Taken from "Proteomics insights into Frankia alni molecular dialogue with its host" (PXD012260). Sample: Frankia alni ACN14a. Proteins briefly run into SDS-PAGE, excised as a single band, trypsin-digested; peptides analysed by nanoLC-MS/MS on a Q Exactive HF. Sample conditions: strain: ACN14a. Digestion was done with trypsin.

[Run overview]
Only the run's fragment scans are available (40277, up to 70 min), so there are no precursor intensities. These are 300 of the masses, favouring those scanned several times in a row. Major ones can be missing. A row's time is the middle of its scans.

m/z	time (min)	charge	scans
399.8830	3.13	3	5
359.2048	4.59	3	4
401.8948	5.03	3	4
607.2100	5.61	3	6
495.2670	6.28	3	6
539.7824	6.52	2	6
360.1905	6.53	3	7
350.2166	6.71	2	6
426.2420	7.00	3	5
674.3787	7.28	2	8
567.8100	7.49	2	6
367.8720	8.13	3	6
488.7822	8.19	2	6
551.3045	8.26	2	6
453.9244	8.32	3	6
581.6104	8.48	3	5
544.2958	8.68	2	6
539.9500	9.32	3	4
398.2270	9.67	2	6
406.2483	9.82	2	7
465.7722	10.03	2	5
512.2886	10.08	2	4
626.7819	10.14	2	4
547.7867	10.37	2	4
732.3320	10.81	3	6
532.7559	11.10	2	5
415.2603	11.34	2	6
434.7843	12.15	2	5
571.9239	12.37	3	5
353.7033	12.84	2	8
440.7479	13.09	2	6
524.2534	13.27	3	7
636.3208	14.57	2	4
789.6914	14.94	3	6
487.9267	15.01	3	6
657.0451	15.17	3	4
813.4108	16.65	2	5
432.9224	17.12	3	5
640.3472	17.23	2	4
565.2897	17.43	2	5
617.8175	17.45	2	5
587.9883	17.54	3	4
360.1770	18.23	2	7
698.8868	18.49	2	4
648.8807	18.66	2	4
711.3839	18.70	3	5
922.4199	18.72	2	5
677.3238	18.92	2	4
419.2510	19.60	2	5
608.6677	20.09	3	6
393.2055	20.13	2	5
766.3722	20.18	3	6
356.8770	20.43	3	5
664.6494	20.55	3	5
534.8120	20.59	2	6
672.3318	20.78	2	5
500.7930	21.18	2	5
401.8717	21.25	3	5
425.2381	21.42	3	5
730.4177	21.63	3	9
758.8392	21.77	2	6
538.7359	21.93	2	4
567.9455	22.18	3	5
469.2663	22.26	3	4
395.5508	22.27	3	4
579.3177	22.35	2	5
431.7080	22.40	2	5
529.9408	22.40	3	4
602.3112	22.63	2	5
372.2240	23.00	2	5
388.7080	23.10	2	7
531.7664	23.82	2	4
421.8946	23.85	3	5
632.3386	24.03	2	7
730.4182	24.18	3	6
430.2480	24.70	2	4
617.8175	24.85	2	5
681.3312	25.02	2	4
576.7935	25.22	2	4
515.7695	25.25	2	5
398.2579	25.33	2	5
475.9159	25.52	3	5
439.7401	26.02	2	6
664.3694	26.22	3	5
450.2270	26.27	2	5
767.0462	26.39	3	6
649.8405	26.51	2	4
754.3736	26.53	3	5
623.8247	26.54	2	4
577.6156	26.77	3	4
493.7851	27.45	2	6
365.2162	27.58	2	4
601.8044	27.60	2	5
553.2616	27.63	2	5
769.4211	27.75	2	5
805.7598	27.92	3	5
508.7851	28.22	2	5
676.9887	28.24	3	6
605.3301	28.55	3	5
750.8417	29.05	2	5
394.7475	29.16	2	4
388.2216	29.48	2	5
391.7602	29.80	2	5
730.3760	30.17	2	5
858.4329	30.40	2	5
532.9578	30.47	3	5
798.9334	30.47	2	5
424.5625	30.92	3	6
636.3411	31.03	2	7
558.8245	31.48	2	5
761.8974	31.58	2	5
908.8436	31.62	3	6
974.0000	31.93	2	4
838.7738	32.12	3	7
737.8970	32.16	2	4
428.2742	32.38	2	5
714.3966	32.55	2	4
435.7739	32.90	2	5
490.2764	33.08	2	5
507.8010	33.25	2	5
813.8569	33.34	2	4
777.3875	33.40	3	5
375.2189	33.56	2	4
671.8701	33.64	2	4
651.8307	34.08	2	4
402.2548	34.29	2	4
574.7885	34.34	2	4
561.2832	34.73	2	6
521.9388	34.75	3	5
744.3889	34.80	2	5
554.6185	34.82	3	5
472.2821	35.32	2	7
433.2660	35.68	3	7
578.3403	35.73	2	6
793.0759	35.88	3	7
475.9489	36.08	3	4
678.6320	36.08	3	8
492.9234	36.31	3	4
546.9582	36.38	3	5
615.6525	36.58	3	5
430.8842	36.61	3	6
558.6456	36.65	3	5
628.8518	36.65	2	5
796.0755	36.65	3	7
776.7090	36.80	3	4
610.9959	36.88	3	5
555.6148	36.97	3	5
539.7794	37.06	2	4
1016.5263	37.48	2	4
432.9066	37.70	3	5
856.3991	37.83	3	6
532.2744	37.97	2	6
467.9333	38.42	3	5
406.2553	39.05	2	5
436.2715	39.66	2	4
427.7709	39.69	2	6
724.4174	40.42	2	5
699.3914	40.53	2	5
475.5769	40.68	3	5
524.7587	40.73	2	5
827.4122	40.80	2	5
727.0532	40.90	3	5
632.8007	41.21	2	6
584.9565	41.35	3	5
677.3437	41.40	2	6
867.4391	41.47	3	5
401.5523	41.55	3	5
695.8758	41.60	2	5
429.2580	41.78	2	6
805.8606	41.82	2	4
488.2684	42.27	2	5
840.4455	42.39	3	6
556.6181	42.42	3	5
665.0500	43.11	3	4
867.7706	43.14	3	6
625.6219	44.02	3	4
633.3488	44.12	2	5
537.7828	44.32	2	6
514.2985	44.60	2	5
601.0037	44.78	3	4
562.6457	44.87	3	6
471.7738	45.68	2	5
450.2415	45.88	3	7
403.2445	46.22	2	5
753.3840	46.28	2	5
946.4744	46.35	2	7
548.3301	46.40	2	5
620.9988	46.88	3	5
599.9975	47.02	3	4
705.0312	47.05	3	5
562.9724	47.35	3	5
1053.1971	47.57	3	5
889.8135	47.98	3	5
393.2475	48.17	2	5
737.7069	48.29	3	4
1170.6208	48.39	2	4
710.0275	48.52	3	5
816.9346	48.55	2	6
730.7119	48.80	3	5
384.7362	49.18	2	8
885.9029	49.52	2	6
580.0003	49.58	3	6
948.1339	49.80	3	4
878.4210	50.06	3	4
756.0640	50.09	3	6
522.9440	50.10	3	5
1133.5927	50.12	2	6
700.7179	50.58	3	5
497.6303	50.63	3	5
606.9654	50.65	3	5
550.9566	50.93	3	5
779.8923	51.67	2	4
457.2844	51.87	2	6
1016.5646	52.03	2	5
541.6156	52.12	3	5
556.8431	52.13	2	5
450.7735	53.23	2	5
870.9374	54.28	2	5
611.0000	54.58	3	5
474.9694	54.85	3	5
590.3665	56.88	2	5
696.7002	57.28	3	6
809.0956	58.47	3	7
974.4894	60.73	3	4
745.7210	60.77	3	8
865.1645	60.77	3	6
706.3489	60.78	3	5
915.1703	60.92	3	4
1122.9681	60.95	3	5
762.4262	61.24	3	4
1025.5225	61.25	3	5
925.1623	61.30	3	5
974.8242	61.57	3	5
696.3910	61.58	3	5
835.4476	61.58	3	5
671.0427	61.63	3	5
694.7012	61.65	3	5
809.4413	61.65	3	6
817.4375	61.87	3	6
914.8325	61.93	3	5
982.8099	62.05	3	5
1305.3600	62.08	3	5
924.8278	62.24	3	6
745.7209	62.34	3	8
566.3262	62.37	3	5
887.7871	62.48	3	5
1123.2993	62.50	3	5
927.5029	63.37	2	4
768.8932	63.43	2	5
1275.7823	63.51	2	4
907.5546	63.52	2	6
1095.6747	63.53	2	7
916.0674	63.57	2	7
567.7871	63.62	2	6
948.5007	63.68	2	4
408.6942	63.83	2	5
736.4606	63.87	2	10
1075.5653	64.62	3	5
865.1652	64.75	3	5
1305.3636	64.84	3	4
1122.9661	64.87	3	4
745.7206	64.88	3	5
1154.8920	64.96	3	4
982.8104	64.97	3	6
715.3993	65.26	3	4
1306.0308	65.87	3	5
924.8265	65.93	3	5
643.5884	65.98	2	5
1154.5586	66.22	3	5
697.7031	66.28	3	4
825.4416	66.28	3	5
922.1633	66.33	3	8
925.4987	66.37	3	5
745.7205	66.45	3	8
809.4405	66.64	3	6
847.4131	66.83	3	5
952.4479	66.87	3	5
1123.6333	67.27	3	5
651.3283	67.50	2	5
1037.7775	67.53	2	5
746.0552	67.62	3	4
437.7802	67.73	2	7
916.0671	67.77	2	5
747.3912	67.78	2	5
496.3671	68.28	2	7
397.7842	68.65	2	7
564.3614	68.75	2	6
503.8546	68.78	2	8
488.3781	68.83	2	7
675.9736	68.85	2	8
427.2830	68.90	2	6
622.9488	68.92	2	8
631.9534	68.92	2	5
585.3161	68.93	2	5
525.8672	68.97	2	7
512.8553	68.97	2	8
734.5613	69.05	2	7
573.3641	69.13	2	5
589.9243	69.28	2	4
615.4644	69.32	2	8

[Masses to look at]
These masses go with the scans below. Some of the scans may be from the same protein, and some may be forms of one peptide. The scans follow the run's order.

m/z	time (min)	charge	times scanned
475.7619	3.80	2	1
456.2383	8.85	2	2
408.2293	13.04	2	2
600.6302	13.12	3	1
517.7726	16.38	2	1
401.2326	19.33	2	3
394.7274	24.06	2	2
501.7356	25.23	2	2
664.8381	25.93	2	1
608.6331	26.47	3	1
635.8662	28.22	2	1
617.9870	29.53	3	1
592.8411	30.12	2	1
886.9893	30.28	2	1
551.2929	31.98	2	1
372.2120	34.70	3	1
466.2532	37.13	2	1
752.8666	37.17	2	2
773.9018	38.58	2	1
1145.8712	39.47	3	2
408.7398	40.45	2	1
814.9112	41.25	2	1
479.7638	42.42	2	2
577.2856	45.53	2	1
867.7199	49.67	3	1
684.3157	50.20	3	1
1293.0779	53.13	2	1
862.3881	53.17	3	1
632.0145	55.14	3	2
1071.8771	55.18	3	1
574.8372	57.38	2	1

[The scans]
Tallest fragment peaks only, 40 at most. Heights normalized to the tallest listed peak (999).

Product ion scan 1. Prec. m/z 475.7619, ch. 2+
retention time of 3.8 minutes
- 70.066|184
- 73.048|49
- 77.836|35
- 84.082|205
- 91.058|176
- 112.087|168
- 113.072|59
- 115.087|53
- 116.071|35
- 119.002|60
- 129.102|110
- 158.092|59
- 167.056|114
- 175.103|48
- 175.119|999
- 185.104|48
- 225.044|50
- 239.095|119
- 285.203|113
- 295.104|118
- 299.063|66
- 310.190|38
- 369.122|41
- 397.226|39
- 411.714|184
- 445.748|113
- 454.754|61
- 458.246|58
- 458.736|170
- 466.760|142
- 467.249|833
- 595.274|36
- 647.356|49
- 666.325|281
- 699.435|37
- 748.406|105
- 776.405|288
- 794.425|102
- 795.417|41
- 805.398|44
Suggested sequence: KRAQYER - 99%
Identified fragments:
m/z 175.12: y1
m/z 666.33: y5
m/z 411.71: y6++
m/z 285.20: b2
m/z 647.36: b5
m/z 776.41: b6
m/z 158.09: y1-NH3
m/z 805.40: y6-NH3
m/z 748.41: a6
m/z 466.76: precursor-H2O++
m/z 467.25: precursor-NH3++
m/z 84.08: immonium K-NH3
m/z 112.09: immonium R-NH3

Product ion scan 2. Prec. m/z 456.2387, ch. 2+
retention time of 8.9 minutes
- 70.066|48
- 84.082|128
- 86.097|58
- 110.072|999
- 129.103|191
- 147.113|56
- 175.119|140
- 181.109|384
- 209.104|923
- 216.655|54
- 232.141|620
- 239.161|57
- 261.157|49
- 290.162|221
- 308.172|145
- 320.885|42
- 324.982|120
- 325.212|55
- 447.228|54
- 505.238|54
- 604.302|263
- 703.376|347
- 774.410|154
Suggested sequence: HAVVSADGR - 99%
Identified fragments:
m/z 175.12: y1
m/z 232.14: y2
m/z 505.24: y5
m/z 604.30: y6
m/z 703.38: y7
m/z 774.41: y8
m/z 209.10: b2
m/z 308.17: b3
m/z 290.16: b3-H2O
m/z 181.11: a2
m/z 447.23: precursor-H2O++
m/z 110.07: immonium H

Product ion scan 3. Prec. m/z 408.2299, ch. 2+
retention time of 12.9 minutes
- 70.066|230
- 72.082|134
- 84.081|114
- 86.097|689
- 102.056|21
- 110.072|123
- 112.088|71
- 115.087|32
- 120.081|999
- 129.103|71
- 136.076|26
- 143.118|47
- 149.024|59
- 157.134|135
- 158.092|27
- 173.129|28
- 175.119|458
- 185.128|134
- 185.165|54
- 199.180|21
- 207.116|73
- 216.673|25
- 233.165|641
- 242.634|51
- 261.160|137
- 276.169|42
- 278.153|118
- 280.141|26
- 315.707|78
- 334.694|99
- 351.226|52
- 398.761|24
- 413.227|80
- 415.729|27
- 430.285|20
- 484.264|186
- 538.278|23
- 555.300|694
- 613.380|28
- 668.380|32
Suggested sequence: FLAAHTR - 99%
Identified fragments:
m/z 175.12: y1
m/z 276.17: y2
m/z 413.23: y3
m/z 484.26: y4
m/z 242.63: y4++
m/z 555.30: y5
m/z 278.15: y5++
m/z 668.38: y6
m/z 334.69: y6++
m/z 261.16: b2
m/z 158.09: y1-NH3
m/z 538.28: y5-NH3
m/z 233.17: a2
m/z 157.13: int LA-CO
m/z 185.13: int LA
m/z 280.14: int AAH
m/z 86.10: immonium L/I
m/z 110.07: immonium H
m/z 112.09: immonium R-NH3
m/z 120.08: immonium F

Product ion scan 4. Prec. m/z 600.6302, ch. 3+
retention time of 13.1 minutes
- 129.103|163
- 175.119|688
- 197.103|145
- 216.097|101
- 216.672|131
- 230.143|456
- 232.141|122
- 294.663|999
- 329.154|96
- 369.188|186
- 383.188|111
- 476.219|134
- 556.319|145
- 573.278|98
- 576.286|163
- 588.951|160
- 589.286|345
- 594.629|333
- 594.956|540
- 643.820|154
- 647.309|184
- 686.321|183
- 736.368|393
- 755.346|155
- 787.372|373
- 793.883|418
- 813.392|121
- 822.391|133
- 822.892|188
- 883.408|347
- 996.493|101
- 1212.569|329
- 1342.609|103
Suggested sequence: GRDGQSPGAGLTDEQRR - 99%
Identified fragments:
m/z 175.12: y1
m/z 230.14: y3++
m/z 294.66: y4++
m/z 643.82: y12++
m/z 736.37: y14++
m/z 793.88: y15++
m/z 329.15: b3
m/z 755.35: b8
m/z 883.41: b10
m/z 996.49: b11
m/z 1212.57: b13
m/z 813.39: b16++
m/z 686.32: y5-NH3
m/z 787.37: y6-NH3
m/z 197.10: b2-NH3
m/z 594.63: precursor-H2O+++
m/z 594.96: precursor-NH3+++
m/z 216.10: int QS

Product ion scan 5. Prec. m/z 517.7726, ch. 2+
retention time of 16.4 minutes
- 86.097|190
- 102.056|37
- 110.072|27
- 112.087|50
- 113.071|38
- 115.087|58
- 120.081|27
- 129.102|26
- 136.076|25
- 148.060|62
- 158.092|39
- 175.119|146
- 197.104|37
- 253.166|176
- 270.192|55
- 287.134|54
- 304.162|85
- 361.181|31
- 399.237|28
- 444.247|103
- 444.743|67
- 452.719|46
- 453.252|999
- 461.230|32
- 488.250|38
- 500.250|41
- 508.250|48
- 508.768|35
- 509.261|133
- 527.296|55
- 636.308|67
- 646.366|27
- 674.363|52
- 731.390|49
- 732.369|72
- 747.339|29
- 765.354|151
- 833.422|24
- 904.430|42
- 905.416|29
Suggested sequence: LREQFGRE - 99%
Identified fragments:
m/z 148.06: y1
m/z 304.16: y2
m/z 361.18: y3
m/z 508.25: y4
m/z 636.31: y5
m/z 765.35: y6
m/z 461.23: y7++
m/z 270.19: b2
m/z 399.24: b3
m/z 527.30: b4
m/z 674.36: b5
m/z 731.39: b6
m/z 444.25: b7++
m/z 287.13: y2-NH3
m/z 747.34: y6-H2O
m/z 904.43: y7-NH3
m/z 452.72: y7-NH3++
m/z 253.17: b2-NH3
m/z 646.37: a5
m/z 508.77: precursor-H2O++
m/z 509.26: precursor-NH3++
m/z 86.10: immonium L/I
m/z 102.06: immonium E
m/z 112.09: immonium R-NH3
m/z 120.08: immonium F

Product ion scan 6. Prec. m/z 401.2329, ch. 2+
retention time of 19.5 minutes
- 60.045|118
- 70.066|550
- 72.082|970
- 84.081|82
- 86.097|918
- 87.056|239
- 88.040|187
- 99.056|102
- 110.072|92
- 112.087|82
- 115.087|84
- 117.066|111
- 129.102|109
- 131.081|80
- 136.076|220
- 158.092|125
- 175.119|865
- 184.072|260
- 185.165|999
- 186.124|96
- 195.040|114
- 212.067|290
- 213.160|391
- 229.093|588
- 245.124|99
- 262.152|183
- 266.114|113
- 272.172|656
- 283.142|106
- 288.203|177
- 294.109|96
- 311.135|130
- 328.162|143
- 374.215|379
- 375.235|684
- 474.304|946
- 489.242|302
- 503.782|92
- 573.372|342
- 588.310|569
Suggested sequence: NNVVLSR - 99%
Identified fragments:
m/z 175.12: y1
m/z 262.15: y2
m/z 375.24: y3
m/z 474.30: y4
m/z 573.37: y5
m/z 229.09: b2
m/z 328.16: b3
m/z 158.09: y1-NH3
m/z 245.12: y2-NH3
m/z 212.07: b2-NH3
m/z 311.14: b3-NH3
m/z 87.06: a1
m/z 185.17: int VL-CO
m/z 213.16: int VL
m/z 60.05: immonium S
m/z 72.08: immonium V
m/z 86.10: immonium L/I
m/z 112.09: immonium R-NH3

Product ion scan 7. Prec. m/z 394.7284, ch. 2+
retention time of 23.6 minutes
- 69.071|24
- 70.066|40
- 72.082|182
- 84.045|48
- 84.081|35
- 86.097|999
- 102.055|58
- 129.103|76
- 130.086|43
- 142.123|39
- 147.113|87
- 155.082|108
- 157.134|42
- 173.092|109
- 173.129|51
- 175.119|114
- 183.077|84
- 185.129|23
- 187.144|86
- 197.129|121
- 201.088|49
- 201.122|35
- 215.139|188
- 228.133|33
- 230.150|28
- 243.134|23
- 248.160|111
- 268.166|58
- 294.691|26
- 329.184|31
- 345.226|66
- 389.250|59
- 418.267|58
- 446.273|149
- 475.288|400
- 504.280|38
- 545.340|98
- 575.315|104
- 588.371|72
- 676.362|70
Suggested sequence: EAIGGLTK - 99%
Identified fragments:
m/z 147.11: y1
m/z 248.16: y2
m/z 418.27: y4
m/z 475.29: y5
m/z 588.37: y6
m/z 294.69: y6++
m/z 201.09: b2
m/z 129.10: y1-H2O
m/z 130.09: y1-NH3
m/z 230.15: y2-H2O
m/z 201.12: y4-NH3++
m/z 183.08: b2-H2O
m/z 102.06: a1
m/z 173.09: a2
m/z 157.13: int AI-CO
m/z 185.13: int AI
m/z 228.13: int IGG
m/z 329.18: int GGLT
m/z 84.05: immonium E-H2O
m/z 84.08: immonium K-NH3
m/z 86.10: immonium L/I
Apparently also in the isolation window: ITADLTR/2 at m/z 395.23, with y1 175.12, b2 215.14, y3 389.25, y4 504.28, y5 575.32, y6 676.36

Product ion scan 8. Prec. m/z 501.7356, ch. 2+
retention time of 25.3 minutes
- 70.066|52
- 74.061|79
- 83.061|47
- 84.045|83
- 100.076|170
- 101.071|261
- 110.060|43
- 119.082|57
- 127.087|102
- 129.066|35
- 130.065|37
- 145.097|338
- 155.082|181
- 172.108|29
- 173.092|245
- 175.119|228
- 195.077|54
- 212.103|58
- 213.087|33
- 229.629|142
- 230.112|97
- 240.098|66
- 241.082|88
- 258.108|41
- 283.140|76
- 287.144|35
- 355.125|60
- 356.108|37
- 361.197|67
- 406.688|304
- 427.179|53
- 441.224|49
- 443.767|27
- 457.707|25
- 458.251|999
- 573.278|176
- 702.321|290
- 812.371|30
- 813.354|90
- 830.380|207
Suggested sequence: ATQEDPWR - 99%
Identified fragments:
m/z 175.12: y1
m/z 361.20: y2
m/z 458.25: y3
m/z 573.28: y4
m/z 287.14: y4++
m/z 702.32: y5
m/z 830.38: y6
m/z 173.09: b2
m/z 441.22: y3-NH3
m/z 812.37: y6-H2O
m/z 813.35: y6-NH3
m/z 406.69: y6-H2O++
m/z 457.71: y7-NH3++
m/z 155.08: b2-H2O
m/z 283.14: b3-H2O
m/z 145.10: a2
m/z 212.10: int TQ-H2O
m/z 213.09: int DP
m/z 230.11: int TQ
m/z 240.10: int QE-H2O
m/z 258.11: int QE
m/z 70.07: immonium P
m/z 74.06: immonium T
m/z 84.05: immonium E-H2O
m/z 101.07: immonium Q

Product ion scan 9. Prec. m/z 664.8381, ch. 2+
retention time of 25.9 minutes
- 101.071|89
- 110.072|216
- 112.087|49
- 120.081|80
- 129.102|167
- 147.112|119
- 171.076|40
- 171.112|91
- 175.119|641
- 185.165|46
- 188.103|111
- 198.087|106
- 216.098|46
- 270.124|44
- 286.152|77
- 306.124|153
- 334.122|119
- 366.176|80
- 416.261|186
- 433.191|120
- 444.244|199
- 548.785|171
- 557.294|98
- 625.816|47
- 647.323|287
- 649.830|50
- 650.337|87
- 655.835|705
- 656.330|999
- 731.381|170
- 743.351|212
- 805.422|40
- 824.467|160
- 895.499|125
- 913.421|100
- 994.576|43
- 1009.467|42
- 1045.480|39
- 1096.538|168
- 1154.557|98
Suggested sequence: QSPERWELQR - 99%
Identified fragments:
m/z 175.12: y1
m/z 416.26: y3
m/z 731.38: y5
m/z 444.24: y6++
m/z 557.29: y8++
m/z 216.10: b2
m/z 913.42: b7
m/z 1154.56: b9
m/z 286.15: y2-NH3
m/z 548.79: y8-NH3++
m/z 198.09: b2-H2O
m/z 1009.47: b8-NH3
m/z 101.07: a1
m/z 188.10: a2
m/z 655.84: precursor-H2O++
m/z 656.33: precursor-NH3++
m/z 112.09: immonium R-NH3

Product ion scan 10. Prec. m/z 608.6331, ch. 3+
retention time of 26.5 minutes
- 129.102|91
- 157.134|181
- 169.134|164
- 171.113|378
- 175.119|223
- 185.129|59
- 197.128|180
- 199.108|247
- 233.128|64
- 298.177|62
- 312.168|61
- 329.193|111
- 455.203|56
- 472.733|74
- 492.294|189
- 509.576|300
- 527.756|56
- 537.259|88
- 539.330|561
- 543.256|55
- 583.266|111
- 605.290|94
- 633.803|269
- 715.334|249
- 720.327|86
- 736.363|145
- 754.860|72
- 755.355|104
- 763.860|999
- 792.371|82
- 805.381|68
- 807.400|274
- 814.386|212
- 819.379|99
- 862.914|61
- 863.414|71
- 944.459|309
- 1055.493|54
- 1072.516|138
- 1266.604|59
Suggested sequence: VPTPYGHQHAEDFVAR - 99%
Identified fragments:
m/z 175.12: y1
m/z 492.29: y4
m/z 736.36: y6
m/z 807.40: y7
m/z 944.46: y8
m/z 472.73: y8++
m/z 1072.52: y9
m/z 605.29: y10++
m/z 1266.60: y11
m/z 633.80: y11++
m/z 715.33: y12++
m/z 763.86: y13++
m/z 509.58: y13+++
m/z 814.39: y14++
m/z 543.26: y14+++
m/z 862.91: y15++
m/z 197.13: b2
m/z 298.18: b3
m/z 1055.49: y9-NH3
m/z 527.76: y9-H2O++
m/z 754.86: y13-H2O++
m/z 805.38: y14-H2O++
m/z 169.13: a2
m/z 171.11: int VA
m/z 199.11: int PT
m/z 455.20: int PYGH
m/z 583.27: int PYGHQ
m/z 755.36: y13-H2O++ isotope
m/z 863.41: y15++ isotope

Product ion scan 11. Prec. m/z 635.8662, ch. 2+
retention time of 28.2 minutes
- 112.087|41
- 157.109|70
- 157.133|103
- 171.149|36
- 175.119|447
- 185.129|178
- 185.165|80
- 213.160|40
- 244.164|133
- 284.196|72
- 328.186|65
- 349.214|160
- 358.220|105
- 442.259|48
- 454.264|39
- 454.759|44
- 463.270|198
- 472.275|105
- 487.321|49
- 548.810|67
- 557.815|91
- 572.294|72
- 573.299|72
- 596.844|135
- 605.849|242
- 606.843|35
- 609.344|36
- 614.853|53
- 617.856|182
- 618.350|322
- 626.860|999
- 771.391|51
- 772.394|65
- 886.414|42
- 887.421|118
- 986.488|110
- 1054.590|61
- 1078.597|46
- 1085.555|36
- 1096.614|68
Suggested sequence: VIDIDLDRRR - 98%
Identified fragments:
m/z 175.12: y1
m/z 487.32: y3
m/z 358.22: y5++
m/z 472.28: y7++
m/z 213.16: b2
m/z 328.19: b3
m/z 1096.61: b9
m/z 548.81: b9++
m/z 157.11: y1-H2O
m/z 349.21: y5-H2O++
m/z 463.27: y7-H2O++
m/z 1078.60: b9-H2O
m/z 185.17: a2
m/z 626.86: precursor-H2O++
m/z 112.09: immonium R-NH3
Apparently also in the isolation window: ALVVDAQPYHR/2 at m/z 634.84, with b2 185.13, b3 284.20, y4 572.29, y6 771.39, y7 886.41

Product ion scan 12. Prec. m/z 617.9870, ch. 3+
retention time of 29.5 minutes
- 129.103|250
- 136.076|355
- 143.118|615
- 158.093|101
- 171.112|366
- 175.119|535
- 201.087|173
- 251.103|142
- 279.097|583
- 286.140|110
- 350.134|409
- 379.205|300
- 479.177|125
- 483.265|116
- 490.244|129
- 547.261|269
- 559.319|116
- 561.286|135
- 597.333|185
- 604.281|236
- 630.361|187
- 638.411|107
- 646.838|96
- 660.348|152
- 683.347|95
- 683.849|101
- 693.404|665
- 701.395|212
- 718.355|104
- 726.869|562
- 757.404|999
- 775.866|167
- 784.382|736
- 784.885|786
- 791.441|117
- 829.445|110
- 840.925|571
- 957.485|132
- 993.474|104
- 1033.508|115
Suggested sequence: GLLDSGDRHAQAAAIAER via the M+1 peak - 99%
Identified fragments:
m/z 175.12: y1
m/z 559.32: y5
m/z 630.36: y6
m/z 701.40: y7
m/z 829.45: y8
m/z 597.33: y11++
m/z 683.35: y13++
m/z 726.87: y14++
m/z 784.38: y15++
m/z 840.93: y16++
m/z 171.11: b2
m/z 158.09: y1-NH3
m/z 718.36: y14-NH3++
m/z 775.87: y15-NH3++
m/z 143.12: a2
m/z 201.09: int AE
m/z 683.85: y13++ isotope
m/z 784.89: y15++ isotope

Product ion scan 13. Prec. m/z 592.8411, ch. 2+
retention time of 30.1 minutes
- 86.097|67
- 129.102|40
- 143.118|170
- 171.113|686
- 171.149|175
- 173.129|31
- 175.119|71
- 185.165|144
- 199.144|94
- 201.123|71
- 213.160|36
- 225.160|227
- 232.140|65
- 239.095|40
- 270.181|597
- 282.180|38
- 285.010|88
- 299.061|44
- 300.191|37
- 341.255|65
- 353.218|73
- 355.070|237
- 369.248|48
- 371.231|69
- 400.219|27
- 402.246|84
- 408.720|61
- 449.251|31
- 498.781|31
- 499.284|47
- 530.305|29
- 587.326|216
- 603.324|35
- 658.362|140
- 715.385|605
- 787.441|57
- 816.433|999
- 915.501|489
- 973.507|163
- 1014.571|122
Suggested sequence: VAVVTGAGQGLGR - 99%
Identified fragments:
m/z 175.12: y1
m/z 232.14: y2
m/z 402.25: y4
m/z 530.31: y5
m/z 587.33: y6
m/z 658.36: y7
m/z 715.39: y8
m/z 816.43: y9
m/z 408.72: y9++
m/z 915.50: y10
m/z 1014.57: y11
m/z 171.11: b2
m/z 270.18: b3
m/z 369.25: b4
m/z 449.25: y10-H2O++
m/z 498.78: y11-H2O++
m/z 143.12: a2
m/z 341.26: a4
m/z 171.15: int VV-CO
m/z 173.13: int VT-CO
m/z 199.14: int VV
m/z 201.12: int VT
m/z 282.18: int VVT-H2O
m/z 300.19: int VVT
m/z 371.23: int AVVT
m/z 86.10: immonium L/I

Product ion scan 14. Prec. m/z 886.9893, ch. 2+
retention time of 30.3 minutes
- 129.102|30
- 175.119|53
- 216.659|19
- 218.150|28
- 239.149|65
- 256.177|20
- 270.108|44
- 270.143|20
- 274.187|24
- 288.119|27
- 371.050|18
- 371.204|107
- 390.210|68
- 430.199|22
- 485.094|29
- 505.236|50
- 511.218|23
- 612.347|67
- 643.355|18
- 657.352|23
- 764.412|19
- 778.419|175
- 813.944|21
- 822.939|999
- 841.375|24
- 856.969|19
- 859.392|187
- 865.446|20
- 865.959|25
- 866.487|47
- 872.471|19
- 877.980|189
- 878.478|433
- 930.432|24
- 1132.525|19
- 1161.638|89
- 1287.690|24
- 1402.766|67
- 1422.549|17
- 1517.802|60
Suggested sequence: VRDLQPYVGRELEAK - 99%
Identified fragments:
m/z 218.15: y2
m/z 1161.64: y10
m/z 1402.77: y12
m/z 1517.80: y13
m/z 256.18: b2
m/z 371.20: b3
m/z 612.35: b5
m/z 872.47: b7
m/z 657.35: b11++
m/z 778.42: b13++
m/z 813.94: b14++
m/z 129.10: y1-H2O
m/z 239.15: b2-NH3
m/z 877.98: precursor-H2O++
m/z 878.48: precursor-NH3++

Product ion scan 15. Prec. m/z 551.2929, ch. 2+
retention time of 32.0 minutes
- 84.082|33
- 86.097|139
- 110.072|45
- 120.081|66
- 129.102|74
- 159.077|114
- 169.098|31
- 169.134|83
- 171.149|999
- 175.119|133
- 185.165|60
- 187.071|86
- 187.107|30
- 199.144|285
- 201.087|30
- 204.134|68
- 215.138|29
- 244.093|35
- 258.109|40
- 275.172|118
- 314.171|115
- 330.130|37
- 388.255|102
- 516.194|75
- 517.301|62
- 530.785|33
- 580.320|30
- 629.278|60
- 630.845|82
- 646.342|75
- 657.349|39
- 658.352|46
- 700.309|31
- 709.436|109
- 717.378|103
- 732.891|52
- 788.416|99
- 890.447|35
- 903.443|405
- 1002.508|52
Suggested sequence: VVDAAEELAGK - 99%
Identified fragments:
m/z 204.13: y2
m/z 275.17: y3
m/z 388.26: y4
m/z 517.30: y5
m/z 646.34: y6
m/z 717.38: y7
m/z 788.42: y8
m/z 903.44: y9
m/z 1002.51: y10
m/z 199.14: b2
m/z 314.17: b3
m/z 129.10: y1-H2O
m/z 187.11: y2-NH3
m/z 171.15: a2
m/z 159.08: int DA-CO
m/z 187.07: int DA
m/z 201.09: int AE
m/z 258.11: int DAA
m/z 330.13: int AEE
m/z 84.08: immonium K-NH3
m/z 86.10: immonium L/I

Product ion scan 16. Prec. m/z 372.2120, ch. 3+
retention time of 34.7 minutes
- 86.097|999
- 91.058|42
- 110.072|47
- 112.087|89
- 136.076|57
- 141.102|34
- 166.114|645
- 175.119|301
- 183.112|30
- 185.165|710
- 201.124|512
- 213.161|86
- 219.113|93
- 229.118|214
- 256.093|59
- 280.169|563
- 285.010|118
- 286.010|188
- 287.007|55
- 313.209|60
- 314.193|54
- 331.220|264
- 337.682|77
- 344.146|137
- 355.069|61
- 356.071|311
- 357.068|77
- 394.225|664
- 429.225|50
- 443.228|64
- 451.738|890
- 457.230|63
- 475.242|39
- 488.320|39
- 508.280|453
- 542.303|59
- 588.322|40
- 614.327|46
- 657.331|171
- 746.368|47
Compared with scan 11, the neutral mass is about 156.10 Da lighter. Shared peaks include scan 11's b2 and y1. Shifted by that mass, divided by the ion's charge: that scan's y3 to 331.22 (y2 here), y5++ to 280.17 (y4++ here), y7++ to 394.23 (y6++ here).
Suggested sequence: VIDIDLDRR - 99%
Identified fragments:
m/z 175.12: y1
m/z 331.22: y2
m/z 166.11: y2++
m/z 280.17: y4++
m/z 337.68: y5++
m/z 394.23: y6++
m/z 451.74: y7++
m/z 508.28: y8++
m/z 213.16: b2
m/z 313.21: y2-H2O
m/z 314.19: y2-NH3
m/z 429.23: y3-NH3
m/z 542.30: y4-NH3
m/z 657.33: y5-NH3
m/z 443.23: y7-NH3++
m/z 185.17: a2
m/z 201.12: int ID-CO
m/z 229.12: int ID
m/z 344.15: int DID
m/z 457.23: int IDID
m/z 86.10: immonium L/I
m/z 112.09: immonium R-NH3

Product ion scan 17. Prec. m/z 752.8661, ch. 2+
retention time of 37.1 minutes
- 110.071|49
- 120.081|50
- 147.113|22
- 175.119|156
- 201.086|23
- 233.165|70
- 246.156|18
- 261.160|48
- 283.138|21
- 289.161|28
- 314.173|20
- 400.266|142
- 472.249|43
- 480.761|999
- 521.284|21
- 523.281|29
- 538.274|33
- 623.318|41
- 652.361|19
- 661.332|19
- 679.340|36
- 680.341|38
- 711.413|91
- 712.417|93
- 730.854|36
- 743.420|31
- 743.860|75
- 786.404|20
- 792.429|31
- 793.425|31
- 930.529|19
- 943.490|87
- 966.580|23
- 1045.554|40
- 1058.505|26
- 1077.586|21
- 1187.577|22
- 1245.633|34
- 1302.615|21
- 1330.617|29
Suggested sequence: ATQEDPWRQFAR - 90%
Identified fragments:
m/z 175.12: y1
m/z 246.16: y2
m/z 521.28: y4
m/z 480.76: y7++
m/z 538.27: y8++
m/z 1330.62: b11
m/z 943.49: y7-NH3
m/z 472.25: y7-NH3++
m/z 1058.51: y8-NH3
m/z 283.14: b3-H2O
m/z 1302.62: a11
m/z 743.86: precursor-H2O++
m/z 786.40: int PWRQFA
m/z 120.08: immonium F

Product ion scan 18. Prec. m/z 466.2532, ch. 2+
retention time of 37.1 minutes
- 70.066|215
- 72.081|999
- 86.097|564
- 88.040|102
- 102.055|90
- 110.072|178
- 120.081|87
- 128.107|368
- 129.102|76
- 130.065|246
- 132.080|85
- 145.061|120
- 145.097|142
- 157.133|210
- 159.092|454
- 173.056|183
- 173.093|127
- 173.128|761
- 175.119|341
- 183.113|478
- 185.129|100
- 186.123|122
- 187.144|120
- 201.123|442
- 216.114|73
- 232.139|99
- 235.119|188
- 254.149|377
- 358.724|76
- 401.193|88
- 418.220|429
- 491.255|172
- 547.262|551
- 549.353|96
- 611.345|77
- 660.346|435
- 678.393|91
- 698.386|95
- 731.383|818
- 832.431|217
Suggested sequence: VTAIEWGR - 99%
Identified fragments:
m/z 175.12: y1
m/z 232.14: y2
m/z 418.22: y3
m/z 547.26: y4
m/z 660.35: y5
m/z 731.38: y6
m/z 832.43: y7
m/z 201.12: b2
m/z 401.19: y3-NH3
m/z 183.11: b2-H2O
m/z 254.15: b3-H2O
m/z 173.13: a2
m/z 145.10: int TA-CO
m/z 157.13: int AI-CO
m/z 173.09: int TA
m/z 185.13: int AI
m/z 72.08: immonium V
m/z 86.10: immonium L/I
m/z 102.06: immonium E
m/z 159.09: immonium W

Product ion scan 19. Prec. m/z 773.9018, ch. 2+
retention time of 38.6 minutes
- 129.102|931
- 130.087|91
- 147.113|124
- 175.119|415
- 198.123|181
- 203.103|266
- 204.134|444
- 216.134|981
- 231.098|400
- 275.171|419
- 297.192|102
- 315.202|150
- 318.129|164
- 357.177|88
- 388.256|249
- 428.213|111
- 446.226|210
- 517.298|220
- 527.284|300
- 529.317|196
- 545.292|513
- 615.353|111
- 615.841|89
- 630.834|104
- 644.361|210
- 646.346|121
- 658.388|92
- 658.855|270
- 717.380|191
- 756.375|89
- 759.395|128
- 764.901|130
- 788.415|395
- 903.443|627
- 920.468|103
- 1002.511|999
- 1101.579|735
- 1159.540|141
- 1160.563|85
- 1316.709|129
Compared with scan 15, this peptide measures about 445.22 Da heavier. The peaks in common include that scan's y3, y4, y5, y6, y7, y8, y9 and y10. Shifted by that mass: scan 15's b2 to 644.36 (b6 here), b3 to 759.40 (b7 here).
Suggested sequence: TESKVVDAAEELAGK - 99%
Identified fragments:
m/z 147.11: y1
m/z 204.13: y2
m/z 275.17: y3
m/z 388.26: y4
m/z 517.30: y5
m/z 646.35: y6
m/z 717.38: y7
m/z 788.42: y8
m/z 903.44: y9
m/z 1002.51: y10
m/z 1101.58: y11
m/z 1316.71: y13
m/z 658.86: y13++
m/z 231.10: b2
m/z 318.13: b3
m/z 446.23: b4
m/z 545.29: b5
m/z 644.36: b6
m/z 759.40: b7
m/z 1159.54: b11
m/z 129.10: y1-H2O
m/z 130.09: y1-NH3
m/z 428.21: b4-H2O
m/z 527.28: b5-H2O
m/z 203.10: a2
m/z 764.90: precursor-H2O++
m/z 198.12: int SK-H2O
m/z 216.13: int SK
m/z 297.19: int SKV-H2O
m/z 315.20: int SKV
m/z 357.18: int VDAA

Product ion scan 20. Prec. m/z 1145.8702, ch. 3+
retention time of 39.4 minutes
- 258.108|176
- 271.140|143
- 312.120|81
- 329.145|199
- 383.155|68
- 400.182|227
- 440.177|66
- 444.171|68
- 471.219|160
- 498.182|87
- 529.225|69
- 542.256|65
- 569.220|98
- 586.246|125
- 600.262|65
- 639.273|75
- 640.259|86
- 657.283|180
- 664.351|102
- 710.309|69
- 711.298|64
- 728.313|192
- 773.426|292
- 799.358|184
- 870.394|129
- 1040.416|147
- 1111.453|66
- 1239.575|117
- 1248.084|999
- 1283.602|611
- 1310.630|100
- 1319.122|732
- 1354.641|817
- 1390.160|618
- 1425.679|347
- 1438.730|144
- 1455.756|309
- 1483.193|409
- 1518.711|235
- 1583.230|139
Suggested sequence: AAQEADAAAAAPSSYTSSQSDQPASAIDEEALRR - 90%
Identified fragments:
m/z 773.43: y6
m/z 664.35: y12++
m/z 1455.76: y13
m/z 1248.08: y23++
m/z 1283.60: y24++
m/z 1319.12: y25++
m/z 1354.64: y26++
m/z 1390.16: y27++
m/z 1425.68: y28++
m/z 1483.19: y29++
m/z 1518.71: y30++
m/z 1583.23: y31++
m/z 271.14: b3
m/z 400.18: b4
m/z 471.22: b5
m/z 586.25: b6
m/z 657.28: b7
m/z 799.36: b9
m/z 870.39: b10
m/z 1438.73: y13-NH3
m/z 1239.58: y23-NH3++
m/z 383.16: b4-NH3
m/z 569.22: b6-NH3
m/z 639.27: b7-H2O
m/z 640.26: b7-NH3
m/z 710.31: b8-H2O
m/z 711.30: b8-NH3
m/z 258.11: int QE
m/z 329.15: int AQE
m/z 444.17: int QEAD

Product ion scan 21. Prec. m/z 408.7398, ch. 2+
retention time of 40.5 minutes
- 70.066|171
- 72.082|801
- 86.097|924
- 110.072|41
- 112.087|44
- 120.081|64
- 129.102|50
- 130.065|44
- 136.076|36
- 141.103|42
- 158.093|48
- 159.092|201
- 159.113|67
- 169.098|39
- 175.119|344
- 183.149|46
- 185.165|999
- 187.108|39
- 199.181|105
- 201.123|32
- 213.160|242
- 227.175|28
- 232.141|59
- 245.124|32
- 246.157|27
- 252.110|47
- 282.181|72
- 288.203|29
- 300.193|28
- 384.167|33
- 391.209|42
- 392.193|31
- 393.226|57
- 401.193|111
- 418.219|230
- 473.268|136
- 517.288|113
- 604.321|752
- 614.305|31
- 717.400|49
Suggested sequence: VLSVWGR - 99%
Identified fragments:
m/z 175.12: y1
m/z 232.14: y2
m/z 418.22: y3
m/z 517.29: y4
m/z 604.32: y5
m/z 717.40: y6
m/z 213.16: b2
m/z 300.19: b3
m/z 158.09: y1-NH3
m/z 401.19: y3-NH3
m/z 282.18: b3-H2O
m/z 185.17: a2
m/z 159.11: int SV-CO
m/z 169.10: int SV-H2O
m/z 187.11: int SV
m/z 201.12: int LS
m/z 72.08: immonium V
m/z 86.10: immonium L/I
m/z 112.09: immonium R-NH3
m/z 159.09: immonium W

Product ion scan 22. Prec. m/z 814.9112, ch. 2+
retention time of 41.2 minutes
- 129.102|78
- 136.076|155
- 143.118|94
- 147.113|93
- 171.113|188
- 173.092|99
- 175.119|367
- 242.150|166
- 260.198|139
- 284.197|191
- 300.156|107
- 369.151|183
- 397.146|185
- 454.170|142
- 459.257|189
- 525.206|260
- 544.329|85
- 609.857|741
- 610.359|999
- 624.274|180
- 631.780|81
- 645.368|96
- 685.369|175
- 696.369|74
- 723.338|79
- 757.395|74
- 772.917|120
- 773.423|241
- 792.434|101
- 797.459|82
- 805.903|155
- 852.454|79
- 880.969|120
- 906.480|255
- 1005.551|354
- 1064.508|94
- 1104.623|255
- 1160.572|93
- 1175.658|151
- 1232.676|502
Suggested sequence: DSGHGAVVNFGSGIGVR - 99%
Identified fragments:
m/z 175.12: y1
m/z 645.37: y7
m/z 792.43: y8
m/z 906.48: y9
m/z 1005.55: y10
m/z 1104.62: y11
m/z 1175.66: y12
m/z 1232.68: y13
m/z 685.37: y14++
m/z 757.40: y16++
m/z 397.15: b4
m/z 454.17: b5
m/z 525.21: b6
m/z 624.27: b7
m/z 723.34: b8
m/z 369.15: a4
m/z 805.90: precursor-H2O++
m/z 143.12: int AV-CO
m/z 171.11: int AV

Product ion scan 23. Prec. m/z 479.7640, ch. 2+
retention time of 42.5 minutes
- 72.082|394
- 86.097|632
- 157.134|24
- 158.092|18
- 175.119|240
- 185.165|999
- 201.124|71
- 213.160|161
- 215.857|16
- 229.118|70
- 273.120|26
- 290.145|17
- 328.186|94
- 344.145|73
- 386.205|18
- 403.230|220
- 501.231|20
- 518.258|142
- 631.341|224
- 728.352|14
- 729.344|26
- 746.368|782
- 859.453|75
Compared with scan 11, this peptide measures about 312.20 Da lighter. Recurring here: scan 11's b2, b3 and y1.
Suggested sequence: VIDIDLDR - 99%
Identified fragments:
m/z 175.12: y1
m/z 290.15: y2
m/z 403.23: y3
m/z 518.26: y4
m/z 631.34: y5
m/z 746.37: y6
m/z 859.45: y7
m/z 213.16: b2
m/z 328.19: b3
m/z 158.09: y1-NH3
m/z 273.12: y2-NH3
m/z 386.21: y3-NH3
m/z 501.23: y4-NH3
m/z 728.35: y6-H2O
m/z 729.34: y6-NH3
m/z 185.17: a2
m/z 201.12: int ID-CO
m/z 229.12: int ID
m/z 344.15: int DID
m/z 72.08: immonium V
m/z 86.10: immonium L/I

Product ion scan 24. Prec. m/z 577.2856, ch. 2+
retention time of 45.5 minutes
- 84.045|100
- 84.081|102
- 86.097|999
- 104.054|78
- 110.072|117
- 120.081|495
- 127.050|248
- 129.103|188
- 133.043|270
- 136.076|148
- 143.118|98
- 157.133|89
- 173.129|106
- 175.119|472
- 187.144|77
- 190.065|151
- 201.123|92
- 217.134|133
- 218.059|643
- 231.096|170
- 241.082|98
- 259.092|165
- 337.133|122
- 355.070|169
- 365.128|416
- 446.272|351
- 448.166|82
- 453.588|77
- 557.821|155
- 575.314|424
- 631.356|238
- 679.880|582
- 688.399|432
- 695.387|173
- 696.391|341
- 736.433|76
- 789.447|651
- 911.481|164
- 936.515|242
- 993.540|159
Suggested sequence: C[Carbamidomethyl]GFTLEGTLR - 99%
Identified fragments:
m/z 175.12: y1
m/z 446.27: y4
m/z 575.31: y5
m/z 688.40: y6
m/z 789.45: y7
m/z 936.52: y8
m/z 993.54: y9
m/z 218.06: b2
m/z 365.13: b3
m/z 448.17: b4-H2O
m/z 133.04: a1
m/z 190.07: a2
m/z 337.13: a3
m/z 84.05: immonium E-H2O
m/z 86.10: immonium L/I
m/z 120.08: immonium F

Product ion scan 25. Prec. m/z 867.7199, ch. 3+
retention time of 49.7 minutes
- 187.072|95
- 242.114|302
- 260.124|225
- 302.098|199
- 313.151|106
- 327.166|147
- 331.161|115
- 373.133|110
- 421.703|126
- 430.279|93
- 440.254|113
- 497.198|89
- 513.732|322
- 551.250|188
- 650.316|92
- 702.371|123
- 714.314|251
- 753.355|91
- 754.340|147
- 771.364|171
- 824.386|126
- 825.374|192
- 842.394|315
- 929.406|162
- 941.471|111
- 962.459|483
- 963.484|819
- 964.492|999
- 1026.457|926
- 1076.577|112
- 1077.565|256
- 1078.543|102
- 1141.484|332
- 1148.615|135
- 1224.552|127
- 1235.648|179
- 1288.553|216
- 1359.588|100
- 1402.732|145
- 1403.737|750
Suggested sequence: QANEASGLAVDGEAFDPSQYGM[Oxidation]EAK - 90%
Identified fragments:
m/z 551.25: y5
m/z 714.31: y6
m/z 929.41: y8
m/z 1026.46: y9
m/z 513.73: y9++
m/z 1141.48: y10
m/z 1288.55: y11
m/z 1359.59: y12
m/z 771.36: b8
m/z 842.39: b9
m/z 941.47: b10
m/z 650.32: y6-CH4SO
m/z 962.46: y9-CH4SO
m/z 497.20: b5-NH3
m/z 753.36: b8-H2O
m/z 754.34: b8-NH3
m/z 824.39: b9-H2O
m/z 825.37: b9-NH3
m/z 1224.55: b13-H2O
m/z 302.10: int DGE
m/z 313.15: int PSQ
m/z 373.13: int DGEA
Apparently also in the isolation window: STAAPASALPSYADALAR/2 at m/z 866.95, with b3 260.12, b4 331.16, y4 430.28, y9 963.48, y10 1076.58, y14 1402.73

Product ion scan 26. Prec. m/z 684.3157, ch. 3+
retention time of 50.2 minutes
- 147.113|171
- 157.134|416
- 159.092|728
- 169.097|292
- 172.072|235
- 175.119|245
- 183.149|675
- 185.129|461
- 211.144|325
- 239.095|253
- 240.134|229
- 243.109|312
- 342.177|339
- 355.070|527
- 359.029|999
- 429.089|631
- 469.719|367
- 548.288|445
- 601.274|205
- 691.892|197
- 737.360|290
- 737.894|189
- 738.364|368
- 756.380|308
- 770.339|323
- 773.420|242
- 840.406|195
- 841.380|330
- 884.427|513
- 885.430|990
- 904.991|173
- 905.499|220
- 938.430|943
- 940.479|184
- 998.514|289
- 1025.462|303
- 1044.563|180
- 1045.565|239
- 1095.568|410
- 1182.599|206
Suggested sequence: VNQVC[Carbamidomethyl]PAAWSPAAEEYMK - 90%
Identified fragments:
m/z 147.11: y1
m/z 770.34: y6
m/z 841.38: y7
m/z 938.43: y8
m/z 469.72: y8++
m/z 1025.46: y9
m/z 342.18: b3
m/z 601.27: b5
m/z 840.41: b8
m/z 240.13: int PAA
m/z 159.09: immonium W

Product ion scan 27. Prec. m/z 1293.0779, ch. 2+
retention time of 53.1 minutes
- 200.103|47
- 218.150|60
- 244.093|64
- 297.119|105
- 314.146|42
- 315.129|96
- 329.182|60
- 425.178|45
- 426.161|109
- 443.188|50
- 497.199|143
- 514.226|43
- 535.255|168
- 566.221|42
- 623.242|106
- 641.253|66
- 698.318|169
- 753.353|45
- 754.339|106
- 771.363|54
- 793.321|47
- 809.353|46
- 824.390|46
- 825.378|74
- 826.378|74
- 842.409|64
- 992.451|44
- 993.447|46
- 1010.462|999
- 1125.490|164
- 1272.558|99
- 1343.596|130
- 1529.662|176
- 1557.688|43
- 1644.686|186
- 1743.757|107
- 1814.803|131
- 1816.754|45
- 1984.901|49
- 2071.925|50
Compared with scan 25, the neutral mass is about 16.00 Da lighter. The peaks in common include scan 25's b8 and b9. Shifted by that mass: that scan's y5 to 535.26, y6 to 698.32, y9 to 1010.46, y10 to 1125.49, y11 to 1272.56.
Suggested sequence: QANEASGLAVDGEAFDPSQYGMEAK - 99%
Identified fragments:
m/z 218.15: y2
m/z 535.26: y5
m/z 698.32: y6
m/z 826.38: y7
m/z 1010.46: y9
m/z 1125.49: y10
m/z 1272.56: y11
m/z 1343.60: y12
m/z 1529.66: y14
m/z 1644.69: y15
m/z 1743.76: y16
m/z 1814.80: y17
m/z 1984.90: y19
m/z 2071.93: y20
m/z 200.10: b2
m/z 314.15: b3
m/z 443.19: b4
m/z 514.23: b5
m/z 771.36: b8
m/z 842.41: b9
m/z 329.18: y3-H2O
m/z 809.35: y7-NH3
m/z 992.45: y9-H2O
m/z 297.12: b3-NH3
m/z 425.18: b4-H2O
m/z 426.16: b4-NH3
m/z 497.20: b5-NH3
m/z 641.25: b7-NH3
m/z 753.35: b8-H2O
m/z 754.34: b8-NH3
m/z 824.39: b9-H2O
m/z 825.38: b9-NH3
m/z 1557.69: b16-H2O
m/z 244.09: int NE
m/z 315.13: int ANE
m/z 993.45: y9-H2O isotope

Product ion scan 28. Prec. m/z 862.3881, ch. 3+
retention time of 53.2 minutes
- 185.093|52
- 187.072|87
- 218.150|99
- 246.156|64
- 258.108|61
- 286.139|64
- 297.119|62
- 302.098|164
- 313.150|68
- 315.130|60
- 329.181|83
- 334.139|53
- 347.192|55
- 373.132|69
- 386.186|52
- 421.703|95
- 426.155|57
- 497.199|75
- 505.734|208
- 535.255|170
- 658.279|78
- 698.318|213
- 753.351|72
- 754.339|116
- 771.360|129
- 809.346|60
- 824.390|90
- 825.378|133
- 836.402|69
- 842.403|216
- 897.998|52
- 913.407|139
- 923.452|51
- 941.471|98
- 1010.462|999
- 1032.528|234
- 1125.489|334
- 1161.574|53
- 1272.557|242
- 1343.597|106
The same neutral mass as scan 27, in a different charge state and at about the same time. Recurring here: that scan's b9, y2, y5, y6, y9, y10, y11 and y12.
Suggested sequence: QANEASGLAVDGEAFDPSQYGMEAK - 99%
Identified fragments:
m/z 218.15: y2
m/z 347.19: y3
m/z 535.26: y5
m/z 698.32: y6
m/z 913.41: y8
m/z 1010.46: y9
m/z 505.73: y9++
m/z 1125.49: y10
m/z 1272.56: y11
m/z 1343.60: y12
m/z 658.28: b7
m/z 771.36: b8
m/z 842.40: b9
m/z 941.47: b10
m/z 329.18: y3-H2O
m/z 809.35: y7-NH3
m/z 297.12: b3-NH3
m/z 497.20: b5-NH3
m/z 753.35: b8-H2O
m/z 754.34: b8-NH3
m/z 824.39: b9-H2O
m/z 825.38: b9-NH3
m/z 923.45: b10-H2O
m/z 185.09: int PS
m/z 187.07: int GE
m/z 258.11: int GEA
m/z 286.14: int AVD
m/z 302.10: int DGE
m/z 313.15: int PSQ
m/z 315.13: int ANE
m/z 334.14: int AFD

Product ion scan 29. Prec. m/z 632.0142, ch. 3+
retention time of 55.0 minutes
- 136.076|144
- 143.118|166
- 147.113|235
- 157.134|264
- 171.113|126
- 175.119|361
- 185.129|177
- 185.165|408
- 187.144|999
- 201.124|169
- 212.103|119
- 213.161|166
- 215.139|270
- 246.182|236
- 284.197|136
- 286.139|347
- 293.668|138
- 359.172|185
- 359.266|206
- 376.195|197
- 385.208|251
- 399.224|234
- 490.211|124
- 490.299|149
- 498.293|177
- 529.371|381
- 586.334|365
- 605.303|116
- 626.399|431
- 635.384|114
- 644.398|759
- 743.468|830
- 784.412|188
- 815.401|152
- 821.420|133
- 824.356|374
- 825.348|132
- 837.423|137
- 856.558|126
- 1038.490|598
Suggested sequence: TIKFFNDGDIVDGIIVK - 99%
Identified fragments:
m/z 147.11: y1
m/z 246.18: y2
m/z 359.27: y3
m/z 529.37: y5
m/z 644.40: y6
m/z 743.47: y7
m/z 856.56: y8
m/z 215.14: b2
m/z 490.30: b4
m/z 1038.49: b9
m/z 187.14: a2
m/z 143.12: int GI-CO
m/z 171.11: int GI
m/z 185.17: int IV-CO
m/z 213.16: int IV
m/z 284.20: int GII
m/z 286.14: int GDI
m/z 385.21: int GDIV
m/z 399.22: int DGII

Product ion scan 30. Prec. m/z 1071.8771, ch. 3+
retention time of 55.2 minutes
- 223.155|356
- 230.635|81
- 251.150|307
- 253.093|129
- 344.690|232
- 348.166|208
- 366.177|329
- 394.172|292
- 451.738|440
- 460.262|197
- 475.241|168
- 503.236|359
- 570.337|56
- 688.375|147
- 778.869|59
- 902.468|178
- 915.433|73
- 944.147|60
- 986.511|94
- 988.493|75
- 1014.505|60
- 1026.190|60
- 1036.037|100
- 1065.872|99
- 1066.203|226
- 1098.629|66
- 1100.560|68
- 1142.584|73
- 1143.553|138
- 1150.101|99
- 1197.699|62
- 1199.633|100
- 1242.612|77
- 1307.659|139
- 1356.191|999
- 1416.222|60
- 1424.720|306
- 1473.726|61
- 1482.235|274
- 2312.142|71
Suggested sequence: HIDHPSEVVEVGQEVTVEVLDVDLDRER - 90%
Identified fragments:
m/z 460.26: y3
m/z 230.64: y3++
m/z 688.38: y5
m/z 344.69: y5++
m/z 902.47: y7
m/z 451.74: y7++
m/z 986.51: y17++
m/z 1036.04: y18++
m/z 1100.56: y19++
m/z 1150.10: y20++
m/z 1199.63: y21++
m/z 1307.66: y23++
m/z 1356.19: y24++
m/z 1424.72: y25++
m/z 1482.24: y26++
m/z 988.49: y26+++
m/z 1026.19: y27+++
m/z 251.15: b2
m/z 366.18: b3
m/z 503.24: b4
m/z 915.43: b8
m/z 1014.51: b9
m/z 1143.55: b10
m/z 1242.61: b11
m/z 778.87: b14++
m/z 2312.14: b21
m/z 1473.73: y26-NH3++
m/z 348.17: b3-H2O
m/z 223.16: a2
m/z 475.24: a4
m/z 1065.87: precursor-H2O+++
m/z 1066.20: precursor-NH3+++
m/z 253.09: int DH

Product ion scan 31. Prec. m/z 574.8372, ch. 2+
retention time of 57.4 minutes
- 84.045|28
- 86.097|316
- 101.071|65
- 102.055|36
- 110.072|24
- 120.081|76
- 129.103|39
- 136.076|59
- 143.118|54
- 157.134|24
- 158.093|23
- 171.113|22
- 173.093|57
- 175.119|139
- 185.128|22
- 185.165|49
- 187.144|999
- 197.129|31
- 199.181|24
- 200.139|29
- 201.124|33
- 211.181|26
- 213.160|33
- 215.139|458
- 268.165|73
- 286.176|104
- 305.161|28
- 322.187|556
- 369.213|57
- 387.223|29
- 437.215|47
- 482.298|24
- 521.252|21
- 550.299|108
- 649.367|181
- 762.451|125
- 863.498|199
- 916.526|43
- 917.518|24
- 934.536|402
Suggested sequence: TLATLVLDFR - 99%
Identified fragments:
m/z 175.12: y1
m/z 322.19: y2
m/z 437.22: y3
m/z 550.30: y4
m/z 649.37: y5
m/z 762.45: y6
m/z 863.50: y7
m/z 934.54: y8
m/z 215.14: b2
m/z 286.18: b3
m/z 387.22: b4
m/z 158.09: y1-NH3
m/z 305.16: y2-NH3
m/z 916.53: y8-H2O
m/z 197.13: b2-H2O
m/z 268.17: b3-H2O
m/z 369.21: b4-H2O
m/z 482.30: b5-H2O
m/z 187.14: a2
m/z 157.13: int LA-CO
m/z 173.09: int AT
m/z 185.13: int LA
m/z 185.17: int LV-CO
m/z 213.16: int LV
m/z 86.10: immonium L/I
m/z 120.08: immonium F

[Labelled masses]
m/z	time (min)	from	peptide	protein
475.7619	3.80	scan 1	KRAQYER	rpsA
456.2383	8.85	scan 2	HAVVSADGR	Acetyltransferase (Q0RR56)
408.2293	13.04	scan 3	FLAAHTR	Pyridoxamine 5'-phosphate oxidase N-terminal domain-containing protein (Q0RIM7)
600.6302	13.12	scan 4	GRDGQSPGAGLTDEQRR	Pyridoxamine 5'-phosphate oxidase N-terminal domain-containing protein (Q0RIM7)
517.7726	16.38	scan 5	LREQFGRE	rpsA
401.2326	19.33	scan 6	NNVVLSR	rpsA
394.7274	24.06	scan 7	EAIGGLTK	Short-chain dehydrogenase, SDR family (Q0RTV1)
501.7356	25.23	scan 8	ATQEDPWR	rpsA
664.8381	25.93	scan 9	QSPERWELQR	Short-chain dehydrogenase, SDR family (Q0RTV1)
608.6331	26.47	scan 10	VPTPYGHQHAEDFVAR	Acetyltransferase (Q0RR56)
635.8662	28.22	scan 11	VIDIDLDRRR	rpsA
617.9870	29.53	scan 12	GLLDSGDRHAQAAAIAER via the M+1 peak	non-specific serine/threonine protein kinase (Q0RIX7)
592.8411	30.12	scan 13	VAVVTGAGQGLGR	Short-chain dehydrogenase, SDR family (Q0RTV1)
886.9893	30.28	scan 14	VRDLQPYVGRELEAK	rpsA
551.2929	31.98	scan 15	VVDAAEELAGK	Short-chain dehydrogenase, SDR family (Q0RTV1)
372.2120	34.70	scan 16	VIDIDLDRR	rpsA
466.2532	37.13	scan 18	VTAIEWGR	Short-chain dehydrogenase, SDR family (Q0RTV1)
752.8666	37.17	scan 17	ATQEDPWRQFAR	rpsA
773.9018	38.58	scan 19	TESKVVDAAEELAGK	Short-chain dehydrogenase, SDR family (Q0RTV1)
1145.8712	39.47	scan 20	AAQEADAAAAAPSSYTSSQSDQPASAIDEEALRR	rpsA
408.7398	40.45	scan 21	VLSVWGR	Pyridoxamine 5'-phosphate oxidase N-terminal domain-containing protein (Q0RIM7)
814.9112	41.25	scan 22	DSGHGAVVNFGSGIGVR	Short-chain dehydrogenase, SDR family (Q0RTV1)
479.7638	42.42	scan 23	VIDIDLDR	rpsA
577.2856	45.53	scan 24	C[Carbamidomethyl]GFTLEGTLR	Acetyltransferase (Q0RR56)
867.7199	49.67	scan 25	QANEASGLAVDGEAFDPSQYGM[Oxidation]EAK	rpsA
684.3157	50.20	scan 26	VNQVC[Carbamidomethyl]PAAWSPAAEEYMK	Short-chain dehydrogenase, SDR family (Q0RTV1)
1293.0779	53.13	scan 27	QANEASGLAVDGEAFDPSQYGMEAK	rpsA
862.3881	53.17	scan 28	QANEASGLAVDGEAFDPSQYGMEAK	rpsA
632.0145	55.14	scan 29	TIKFFNDGDIVDGIIVK	rpsA
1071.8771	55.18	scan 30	HIDHPSEVVEVGQEVTVEVLDVDLDRER	rpsA
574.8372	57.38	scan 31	TLATLVLDFR	non-specific serine/threonine protein kinase (Q0RIX7)

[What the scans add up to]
- Scans 1, 5, 6, 8, 11, 14, 16, 17, 20, 23, 25, 27, 28, 29 and 30: 13 peptides of Small ribosomal subunit protein bS1 (rpsA, Q0RPU6). These scans cover residues 67-83, 143-149, 196-210, 219-225, 282-309, 316-327, 386-395, 402-426 and 477-518 of its 518 residues.
- Scans 2, 10 and 24: 3 peptides of Acetyltransferase (FRAAL1305, Q0RR56). These scans cover residues 42-57 and 150-168 of its 190 residues.
- Scans 3, 4 and 21: 3 peptides of Pyridoxamine 5'-phosphate oxidase N-terminal domain-containing protein (FRAAL3999, Q0RIM7). These scans cover residues 21-44 and 105-111 of its 203 residues.
- Scans 7, 9, 13, 15, 18, 19, 22 and 26: 8 peptides of Short-chain dehydrogenase, SDR family (FRAAL0321, Q0RTV1). These scans cover residues 15-27, 46-60, 141-157, 170-185 and 190-217 of its 262 residues.
- Scans 12 and 31: 2 peptides of non-specific serine/threonine protein kinase (FRAAL3895, Q0RIX7). These scans cover residues 208-225 and 365-374 of its 761 residues.